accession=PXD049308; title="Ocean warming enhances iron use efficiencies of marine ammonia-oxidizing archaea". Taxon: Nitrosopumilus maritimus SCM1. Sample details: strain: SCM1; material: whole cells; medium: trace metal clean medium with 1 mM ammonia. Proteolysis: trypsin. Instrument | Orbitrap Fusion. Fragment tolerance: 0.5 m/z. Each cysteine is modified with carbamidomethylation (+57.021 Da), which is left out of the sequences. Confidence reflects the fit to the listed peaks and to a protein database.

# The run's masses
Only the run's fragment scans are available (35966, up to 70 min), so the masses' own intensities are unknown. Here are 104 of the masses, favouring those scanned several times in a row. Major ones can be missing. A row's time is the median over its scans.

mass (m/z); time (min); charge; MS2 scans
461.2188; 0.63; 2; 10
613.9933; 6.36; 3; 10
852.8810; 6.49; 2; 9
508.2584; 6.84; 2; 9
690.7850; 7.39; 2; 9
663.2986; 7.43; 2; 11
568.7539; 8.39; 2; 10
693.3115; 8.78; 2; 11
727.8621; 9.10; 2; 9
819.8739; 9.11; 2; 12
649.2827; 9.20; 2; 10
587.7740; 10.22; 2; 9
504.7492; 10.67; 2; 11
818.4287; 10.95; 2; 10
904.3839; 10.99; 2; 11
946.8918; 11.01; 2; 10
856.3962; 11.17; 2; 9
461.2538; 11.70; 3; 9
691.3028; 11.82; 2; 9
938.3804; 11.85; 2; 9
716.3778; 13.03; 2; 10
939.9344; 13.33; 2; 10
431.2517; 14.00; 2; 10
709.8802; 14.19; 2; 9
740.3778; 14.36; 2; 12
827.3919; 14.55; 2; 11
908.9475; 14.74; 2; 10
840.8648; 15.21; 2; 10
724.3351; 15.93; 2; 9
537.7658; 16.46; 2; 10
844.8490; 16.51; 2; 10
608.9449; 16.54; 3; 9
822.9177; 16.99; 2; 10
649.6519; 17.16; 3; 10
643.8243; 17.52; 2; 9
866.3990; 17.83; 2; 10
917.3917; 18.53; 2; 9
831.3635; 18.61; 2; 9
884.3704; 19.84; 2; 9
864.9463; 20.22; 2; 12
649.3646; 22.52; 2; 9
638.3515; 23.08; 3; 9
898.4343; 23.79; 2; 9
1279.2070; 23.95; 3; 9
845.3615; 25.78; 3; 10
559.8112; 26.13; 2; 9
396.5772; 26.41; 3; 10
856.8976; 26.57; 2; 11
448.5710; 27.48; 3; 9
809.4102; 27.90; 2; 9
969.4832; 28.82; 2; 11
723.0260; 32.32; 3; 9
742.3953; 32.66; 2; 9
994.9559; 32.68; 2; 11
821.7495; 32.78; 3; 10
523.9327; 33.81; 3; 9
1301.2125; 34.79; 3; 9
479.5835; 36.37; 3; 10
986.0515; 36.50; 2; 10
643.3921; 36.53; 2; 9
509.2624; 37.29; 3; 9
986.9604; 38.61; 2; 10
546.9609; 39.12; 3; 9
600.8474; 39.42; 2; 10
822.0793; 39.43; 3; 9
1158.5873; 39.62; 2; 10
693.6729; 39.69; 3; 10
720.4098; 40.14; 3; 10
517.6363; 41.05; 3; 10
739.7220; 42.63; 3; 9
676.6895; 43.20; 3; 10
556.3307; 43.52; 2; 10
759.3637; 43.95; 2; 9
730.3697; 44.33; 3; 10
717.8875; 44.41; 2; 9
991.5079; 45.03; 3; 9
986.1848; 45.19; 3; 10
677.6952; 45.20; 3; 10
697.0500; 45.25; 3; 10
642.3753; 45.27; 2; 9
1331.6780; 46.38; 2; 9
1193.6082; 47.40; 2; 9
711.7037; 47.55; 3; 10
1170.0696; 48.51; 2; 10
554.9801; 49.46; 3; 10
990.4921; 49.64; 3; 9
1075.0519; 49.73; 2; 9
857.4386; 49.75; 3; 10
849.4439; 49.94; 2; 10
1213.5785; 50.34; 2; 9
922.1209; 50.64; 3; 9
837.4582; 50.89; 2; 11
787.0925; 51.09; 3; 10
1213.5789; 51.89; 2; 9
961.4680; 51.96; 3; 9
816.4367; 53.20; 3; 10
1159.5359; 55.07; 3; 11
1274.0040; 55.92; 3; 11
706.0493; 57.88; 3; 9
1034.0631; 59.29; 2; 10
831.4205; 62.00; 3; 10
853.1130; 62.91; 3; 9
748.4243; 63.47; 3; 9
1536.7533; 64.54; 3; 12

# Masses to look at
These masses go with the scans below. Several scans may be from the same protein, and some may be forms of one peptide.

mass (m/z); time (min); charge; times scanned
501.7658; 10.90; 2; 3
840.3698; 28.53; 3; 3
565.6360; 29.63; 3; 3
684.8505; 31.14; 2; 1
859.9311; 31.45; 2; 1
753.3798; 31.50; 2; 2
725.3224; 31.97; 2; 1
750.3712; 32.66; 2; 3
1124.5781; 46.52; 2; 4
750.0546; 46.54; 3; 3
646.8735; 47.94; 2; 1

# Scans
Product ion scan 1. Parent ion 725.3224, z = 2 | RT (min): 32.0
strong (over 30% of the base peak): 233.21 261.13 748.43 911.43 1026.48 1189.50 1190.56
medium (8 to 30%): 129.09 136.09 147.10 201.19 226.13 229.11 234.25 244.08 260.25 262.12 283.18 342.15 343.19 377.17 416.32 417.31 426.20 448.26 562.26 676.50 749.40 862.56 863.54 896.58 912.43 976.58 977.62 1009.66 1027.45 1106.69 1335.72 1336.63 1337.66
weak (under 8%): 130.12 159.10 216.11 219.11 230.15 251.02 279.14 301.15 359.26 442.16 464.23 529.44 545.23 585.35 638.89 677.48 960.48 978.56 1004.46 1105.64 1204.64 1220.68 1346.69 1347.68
Peptide matches:
1. IFYDYWNADDK (0.99)
Explained peaks:
147.10: y1
262.12: y2
377.17: y3
448.26: y4
562.26: y5
748.43: y6
911.43: y7
1026.48: y8
1189.50: y9
1336.63: y10
261.13: b2
129.09: y1-H2O
359.26: y3-H2O
545.23: y5-NH3
233.21: a2
244.08: y2-H2O or b2-NH3
136.09: imm Y
159.10: imm W
749.40: y6 iso1
912.43: y7 iso1
1027.45: y8 iso1
1190.56: y9 iso1
1337.66: y10 iso1

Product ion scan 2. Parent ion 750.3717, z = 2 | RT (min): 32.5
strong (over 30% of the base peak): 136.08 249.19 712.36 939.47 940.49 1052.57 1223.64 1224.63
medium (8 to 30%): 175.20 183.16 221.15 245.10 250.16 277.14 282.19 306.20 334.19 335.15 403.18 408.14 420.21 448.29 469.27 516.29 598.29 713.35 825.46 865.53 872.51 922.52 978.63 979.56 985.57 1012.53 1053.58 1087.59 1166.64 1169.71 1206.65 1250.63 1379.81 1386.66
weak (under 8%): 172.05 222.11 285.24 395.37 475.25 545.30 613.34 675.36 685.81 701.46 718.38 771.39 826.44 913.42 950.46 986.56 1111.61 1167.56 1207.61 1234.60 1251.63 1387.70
Peptide matches:
1. IYGNINLNEYMR (0.99)
Explained peaks:
175.20: y1
469.27: y3
598.29: y4
712.36: y5
825.46: y6
939.47: y7
1052.57: y8
1166.64: y9
1223.64: y10
1386.66: y11
277.14: b2
334.19: b3
448.29: b4
675.36: b6
922.52: y7-NH3
1206.65: y10-NH3
771.39: b7-NH3
249.19: a2
420.21: a4
306.20: y2 or a3
136.08: imm Y
713.35: y5 iso1
826.44: y6 iso1
940.49: y7 iso1
1053.58: y8 iso1
1167.56: y9 iso1
1207.61: y10-NH3 iso1
1224.63: y10 iso1
1387.70: y11 iso1

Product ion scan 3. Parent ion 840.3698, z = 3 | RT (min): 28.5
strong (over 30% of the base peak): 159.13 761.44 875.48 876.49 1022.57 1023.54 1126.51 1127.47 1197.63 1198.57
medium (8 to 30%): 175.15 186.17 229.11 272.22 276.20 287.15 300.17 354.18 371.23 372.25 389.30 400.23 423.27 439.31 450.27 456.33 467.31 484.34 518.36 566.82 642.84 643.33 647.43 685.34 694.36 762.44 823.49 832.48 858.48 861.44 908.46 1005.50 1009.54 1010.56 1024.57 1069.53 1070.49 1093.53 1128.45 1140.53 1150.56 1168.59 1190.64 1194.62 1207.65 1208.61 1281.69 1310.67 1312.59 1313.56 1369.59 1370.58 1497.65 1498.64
Peptide matches:
1. IWQEHSDDDWGQFNNEEITR (0.99)
Explained peaks:
175.15: y1
276.20: y2
389.30: y3
518.36: y4
647.43: y5
761.44: y6
875.48: y7
1022.57: y8
1150.56: y9
1207.65: y10
300.17: b2
694.36: b5
1126.51: b9
1312.59: b10
1369.59: b11
685.34: b11^2
1497.65: b12
858.48: y7-NH3
1005.50: y8-NH3
1190.64: y10-NH3
1194.62: y19-H2O^2
272.22: a2
400.23: a3
159.13: imm W
762.44: y6 iso1
876.49: y7 iso1
1023.54: y8 iso1
1127.47: b9 iso1
1208.61: y10 iso1
1313.56: b10 iso1
1370.58: b11 iso1
1498.64: b12 iso1

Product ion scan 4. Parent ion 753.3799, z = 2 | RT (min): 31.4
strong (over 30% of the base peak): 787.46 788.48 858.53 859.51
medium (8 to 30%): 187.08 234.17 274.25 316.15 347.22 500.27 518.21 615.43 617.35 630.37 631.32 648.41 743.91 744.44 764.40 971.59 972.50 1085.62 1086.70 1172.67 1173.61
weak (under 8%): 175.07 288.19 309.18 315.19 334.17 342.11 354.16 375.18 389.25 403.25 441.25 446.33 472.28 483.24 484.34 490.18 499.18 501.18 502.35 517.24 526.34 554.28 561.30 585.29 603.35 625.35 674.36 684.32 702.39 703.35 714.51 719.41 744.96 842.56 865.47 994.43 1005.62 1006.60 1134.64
Peptide matches:
1. EGFSNLAPEDVLSK (0.99)
Explained peaks:
234.17: y2
347.22: y3
446.33: y4
561.30: y5
787.46: y7
858.53: y8
971.59: y9
1085.62: y10
1172.67: y11
187.08: b2
334.17: b3
648.41: b6
719.41: b7
316.15: b3-H2O
403.25: b4-H2O
517.24: b5-H2O
518.21: b5-NH3
630.37: b6-H2O
702.39: b7-NH3
744.44: parent-H2O^2
788.48: y7 iso1
859.51: y8 iso1
972.50: y9 iso1
1086.70: y10 iso1
1173.61: y11 iso1

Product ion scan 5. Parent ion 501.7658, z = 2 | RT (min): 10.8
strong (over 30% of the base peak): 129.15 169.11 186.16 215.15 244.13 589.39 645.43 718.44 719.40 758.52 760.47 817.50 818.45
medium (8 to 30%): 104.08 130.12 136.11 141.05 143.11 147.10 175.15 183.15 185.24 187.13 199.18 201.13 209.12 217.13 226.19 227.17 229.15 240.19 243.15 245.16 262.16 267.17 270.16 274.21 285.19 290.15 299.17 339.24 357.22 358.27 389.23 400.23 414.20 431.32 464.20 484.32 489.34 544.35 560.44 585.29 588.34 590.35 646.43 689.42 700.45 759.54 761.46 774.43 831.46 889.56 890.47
Peptide matches:
1. GQVESIVDR (0.99)
Explained peaks:
175.15: y1
290.15: y2
389.23: y3
589.39: y5
718.44: y6
817.50: y7
186.16: b2
285.19: b3
414.20: b4
700.45: y6-H2O
169.11: b2-NH3
267.17: b3-H2O
484.32: y4-H2O or b5-NH3
590.35: y5 iso1
719.40: y6 iso1
818.45: y7 iso1

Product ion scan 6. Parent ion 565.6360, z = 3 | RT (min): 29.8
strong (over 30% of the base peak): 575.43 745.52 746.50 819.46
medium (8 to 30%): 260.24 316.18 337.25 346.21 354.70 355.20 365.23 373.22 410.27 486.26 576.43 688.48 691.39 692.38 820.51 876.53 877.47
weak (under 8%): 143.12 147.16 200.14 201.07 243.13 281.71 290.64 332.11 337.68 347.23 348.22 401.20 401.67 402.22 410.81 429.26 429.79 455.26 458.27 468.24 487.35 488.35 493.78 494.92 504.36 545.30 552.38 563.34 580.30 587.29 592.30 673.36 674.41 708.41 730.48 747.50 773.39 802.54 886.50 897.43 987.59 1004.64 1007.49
Peptide matches:
1. NLHPTQQMGISDLLK (0.99)
Explained peaks:
147.16: y1
260.24: y2
488.35: y4
575.43: y5
688.48: y6
745.52: y7
876.53: y8
1004.64: y9
365.23: b3
563.34: b5
691.39: b6
346.21: b6^2
819.46: b7
410.27: b7^2
1007.49: b9
504.36: b9^2
987.59: y9-NH3
545.30: b5-H2O
673.36: b6-H2O
200.14: a2
337.25: a3
373.22: y3 or y7^2
576.43: y5 iso1
692.38: b6 iso1
746.50: y7 iso1
820.51: b7 iso1
877.47: y8 iso1

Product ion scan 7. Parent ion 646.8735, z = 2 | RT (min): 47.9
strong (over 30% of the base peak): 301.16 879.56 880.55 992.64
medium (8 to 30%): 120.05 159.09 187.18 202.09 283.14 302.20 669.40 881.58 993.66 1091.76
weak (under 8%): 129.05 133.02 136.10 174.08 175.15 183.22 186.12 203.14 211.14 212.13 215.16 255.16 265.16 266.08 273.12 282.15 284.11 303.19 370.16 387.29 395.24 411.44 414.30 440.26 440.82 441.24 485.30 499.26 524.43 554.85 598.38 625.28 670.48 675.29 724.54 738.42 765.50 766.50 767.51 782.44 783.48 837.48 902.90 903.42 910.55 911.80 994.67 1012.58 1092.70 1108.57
Peptide matches:
1. NSVLPLAIFYR (0.99)
Explained peaks:
175.15: y1
485.30: y3
598.38: y4
669.40: y5
782.44: y6
879.56: y7
440.26: y7^2
992.64: y8
1091.76: y9
202.09: b2
301.16: b3
414.30: b4
765.50: y6-NH3
283.14: b3-H2O
174.08: a2
273.12: a3
120.05: imm F
136.10: imm Y
670.48: y5 iso1
880.55: y7 iso1
993.66: y8 iso1
1092.70: y9 iso1

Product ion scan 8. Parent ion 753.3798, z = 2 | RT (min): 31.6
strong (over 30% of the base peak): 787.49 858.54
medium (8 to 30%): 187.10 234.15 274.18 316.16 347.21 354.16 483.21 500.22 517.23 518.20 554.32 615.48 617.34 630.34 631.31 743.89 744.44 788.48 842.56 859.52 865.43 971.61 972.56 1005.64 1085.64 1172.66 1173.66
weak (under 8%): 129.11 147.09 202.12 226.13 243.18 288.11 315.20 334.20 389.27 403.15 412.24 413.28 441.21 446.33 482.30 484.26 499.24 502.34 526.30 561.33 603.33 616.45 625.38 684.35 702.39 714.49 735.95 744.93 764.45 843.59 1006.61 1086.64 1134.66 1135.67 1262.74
Same precursor as scan 4 and at about the same time. The peaks in common include that scan's y3, y4, y5, y7, y8, y9, y10 and y11.
Peptide matches:
1. EGFSNLAPEDVLSK (0.99)
Explained peaks:
147.09: y1
234.15: y2
347.21: y3
446.33: y4
561.33: y5
787.49: y7
858.54: y8
971.61: y9
1085.64: y10
1172.66: y11
187.10: b2
334.20: b3
129.11: y1-H2O
316.16: b3-H2O
403.15: b4-H2O
517.23: b5-H2O
518.20: b5-NH3
630.34: b6-H2O
702.39: b7-NH3
744.44: parent-H2O^2
788.48: y7 iso1
859.52: y8 iso1
972.56: y9 iso1
1086.64: y10 iso1
1173.66: y11 iso1

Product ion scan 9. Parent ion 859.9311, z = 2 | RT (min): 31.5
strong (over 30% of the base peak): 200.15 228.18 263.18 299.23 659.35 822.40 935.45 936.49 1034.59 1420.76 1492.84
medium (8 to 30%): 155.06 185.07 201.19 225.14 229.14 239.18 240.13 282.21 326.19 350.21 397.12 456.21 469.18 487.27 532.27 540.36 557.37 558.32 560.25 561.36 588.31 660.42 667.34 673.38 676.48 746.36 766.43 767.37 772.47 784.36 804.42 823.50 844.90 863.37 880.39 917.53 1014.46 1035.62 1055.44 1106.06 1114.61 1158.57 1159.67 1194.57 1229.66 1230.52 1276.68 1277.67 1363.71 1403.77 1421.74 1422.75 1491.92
Peptide matches:
1. NLAGSNQVLYATHSPF (0.99)
Explained peaks:
263.18: y2
350.21: y3
487.27: y4
588.31: y5
659.35: y6
822.40: y7
935.45: y8
1034.59: y9
1276.68: y11
1363.71: y12
1420.76: y13
746.36: y14^2
228.18: b2
299.23: b3
557.37: b6
784.36: b8
469.18: y4-H2O
804.42: y7-H2O
917.53: y8-H2O
282.21: b3-NH3
540.36: b6-NH3
667.34: b7-H2O
766.43: b8-H2O
767.37: b8-NH3
880.39: b9-NH3
1114.61: b11-NH3
200.15: a2
660.42: y6 iso1
823.50: y7 iso1
1035.62: y9 iso1
1277.67: y11 iso1
1421.74: y13 iso1

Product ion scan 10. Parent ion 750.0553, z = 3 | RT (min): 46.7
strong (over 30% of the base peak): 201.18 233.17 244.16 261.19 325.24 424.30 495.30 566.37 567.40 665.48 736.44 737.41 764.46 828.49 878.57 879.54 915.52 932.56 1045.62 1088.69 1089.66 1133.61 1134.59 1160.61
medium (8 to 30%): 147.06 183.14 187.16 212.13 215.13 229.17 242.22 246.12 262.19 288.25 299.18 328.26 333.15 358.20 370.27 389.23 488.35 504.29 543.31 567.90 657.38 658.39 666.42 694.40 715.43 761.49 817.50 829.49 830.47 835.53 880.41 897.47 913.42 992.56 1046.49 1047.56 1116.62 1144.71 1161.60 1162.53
Peptide matches:
1. FLQDPNISMNPLNVVAAYNK (0.99)
Explained peaks:
147.06: y1
424.30: y3
495.30: y4
566.37: y5
665.48: y6
764.46: y7
878.57: y8
1088.69: y10
389.23: b3
504.29: b4
715.43: b6
828.49: b7
915.52: b8
1160.61: b10
897.47: b8-H2O
233.17: a2
261.19: y2 or b2
666.42: y6 iso1
829.49: b7 iso1
1089.66: y10 iso1
1161.60: b10 iso1

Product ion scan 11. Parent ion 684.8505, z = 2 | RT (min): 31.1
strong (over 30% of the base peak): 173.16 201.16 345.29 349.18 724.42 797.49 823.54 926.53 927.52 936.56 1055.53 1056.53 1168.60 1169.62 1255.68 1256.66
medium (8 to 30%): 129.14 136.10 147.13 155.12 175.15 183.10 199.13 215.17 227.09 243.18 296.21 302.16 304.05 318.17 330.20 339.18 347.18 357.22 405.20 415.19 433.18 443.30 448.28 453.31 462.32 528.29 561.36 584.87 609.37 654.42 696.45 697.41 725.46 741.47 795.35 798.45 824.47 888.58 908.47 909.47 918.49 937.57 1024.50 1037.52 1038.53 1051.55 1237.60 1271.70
Peptide matches:
1. ISLEETSFLSDK (0.99)
Explained peaks:
147.13: y1
349.18: y3
462.32: y4
609.37: y5
696.45: y6
797.49: y7
926.53: y8
1055.53: y9
528.29: y9^2
1168.60: y10
584.87: y10^2
1255.68: y11
201.16: b2
443.30: b4
129.14: y1-H2O
908.47: y8-H2O
1037.52: y9-H2O
183.10: b2-H2O
296.21: b3-H2O
173.16: a2
697.41: y6 iso1
798.45: y7 iso1
927.52: y8 iso1
1056.53: y9 iso1
1169.62: y10 iso1
1256.66: y11 iso1

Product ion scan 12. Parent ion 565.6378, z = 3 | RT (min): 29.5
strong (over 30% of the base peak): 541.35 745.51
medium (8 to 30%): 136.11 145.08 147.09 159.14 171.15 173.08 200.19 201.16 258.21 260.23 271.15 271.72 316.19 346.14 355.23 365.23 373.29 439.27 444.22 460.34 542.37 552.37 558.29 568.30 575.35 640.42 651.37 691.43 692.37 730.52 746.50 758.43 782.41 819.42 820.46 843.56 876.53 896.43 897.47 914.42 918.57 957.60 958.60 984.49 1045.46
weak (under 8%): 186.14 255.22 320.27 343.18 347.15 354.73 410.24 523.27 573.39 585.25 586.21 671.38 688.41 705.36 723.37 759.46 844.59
Same precursor as scan 6 and at about the same time. The peaks in common include that scan's b7, b7^2, y1, y2, y5, y6, y7 and y8.
Peptide matches:
1. NLHPTQQMGISDLLK (0.99)
Explained peaks:
147.09: y1
260.23: y2
373.29: y3
575.35: y5
688.41: y6
745.51: y7
876.53: y8
365.23: b3
691.43: b6
346.14: b6^2
819.42: b7
410.24: b7^2
671.38: y6-NH3
200.19: a2
746.50: y7 iso1
820.46: b7 iso1

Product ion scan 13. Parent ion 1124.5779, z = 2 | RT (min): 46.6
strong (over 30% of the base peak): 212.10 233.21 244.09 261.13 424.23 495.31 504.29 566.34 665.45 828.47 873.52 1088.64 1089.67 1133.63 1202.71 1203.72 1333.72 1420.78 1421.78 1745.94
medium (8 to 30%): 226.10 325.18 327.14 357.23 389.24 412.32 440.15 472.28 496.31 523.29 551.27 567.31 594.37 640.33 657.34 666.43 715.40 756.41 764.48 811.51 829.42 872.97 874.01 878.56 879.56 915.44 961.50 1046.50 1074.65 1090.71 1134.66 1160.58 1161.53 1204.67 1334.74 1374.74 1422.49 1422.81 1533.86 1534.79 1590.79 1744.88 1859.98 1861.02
Same neutral mass as scan 10, at another charge and at about the same time. Recurring here: that scan's b10, y3, y4, y5, y6, y7, y8 and y10.
Peptide matches:
1. FLQDPNISMNPLNVVAAYNK (0.99)
Explained peaks:
424.23: y3
495.31: y4
566.34: y5
665.45: y6
764.48: y7
878.56: y8
1088.64: y10
1202.71: y11
1333.72: y12
1420.78: y13
1533.86: y14
1744.88: y16
872.97: y16^2
1859.98: y17
389.24: b3
504.29: b4
715.40: b6
828.47: b7
915.44: b8
1046.50: b9
1160.58: b10
811.51: b7-NH3
233.21: a2
261.13: y2 or b2
496.31: y4 iso1
567.31: y5 iso1
666.43: y6 iso1
829.42: b7 iso1
879.56: y8 iso1
1089.67: y10 iso1
1203.72: y11 iso1
1334.74: y12 iso1
1421.78: y13 iso1
1534.79: y14 iso1
1861.02: y17 iso1

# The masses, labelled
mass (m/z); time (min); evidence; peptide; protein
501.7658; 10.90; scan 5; GQVESIVDR; Endonuclease GajA/Old nuclease/RecF-like AAA domain-containing protein (A9A3N2)
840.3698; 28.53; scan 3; IWQEHSDDDWGQFNNEEITR; Endonuclease GajA/Old nuclease/RecF-like AAA domain-containing protein (A9A3N2)
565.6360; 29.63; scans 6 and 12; NLHPTQQMGISDLLK; Endonuclease GajA/Old nuclease/RecF-like AAA domain-containing protein (A9A3N2)
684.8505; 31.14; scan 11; ISLEETSFLSDK; Endonuclease GajA/Old nuclease/RecF-like AAA domain-containing protein (A9A3N2)
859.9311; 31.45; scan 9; NLAGSNQVLYATHSPF; Endonuclease GajA/Old nuclease/RecF-like AAA domain-containing protein (A9A3N2)
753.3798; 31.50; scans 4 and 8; EGFSNLAPEDVLSK; Endonuclease GajA/Old nuclease/RecF-like AAA domain-containing protein (A9A3N2)
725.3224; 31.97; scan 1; IFYDYWNADDK; Endonuclease GajA/Old nuclease/RecF-like AAA domain-containing protein (A9A3N2)
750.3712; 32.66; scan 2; IYGNINLNEYMR; Endonuclease GajA/Old nuclease/RecF-like AAA domain-containing protein (A9A3N2)
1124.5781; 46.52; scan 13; FLQDPNISMNPLNVVAAYNK; Endonuclease GajA/Old nuclease/RecF-like AAA domain-containing protein (A9A3N2)
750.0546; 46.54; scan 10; FLQDPNISMNPLNVVAAYNK; Endonuclease GajA/Old nuclease/RecF-like AAA domain-containing protein (A9A3N2)
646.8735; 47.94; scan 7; NSVLPLAIFYR; Endonuclease GajA/Old nuclease/RecF-like AAA domain-containing protein (A9A3N2)

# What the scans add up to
- Scans 1, 2, 3, 4, 5, 6, 7, 8, 9, 10, 11, 12 and 13: 10 peptides of Endonuclease GajA/Old nuclease/RecF-like AAA domain-containing protein (Nmar_1398, A9A3N2). These scans cover residues 238-249, 389-419, 443-453, 465-473, 500-530, 600-613, 625-644 and 650-661 of its 697 residues.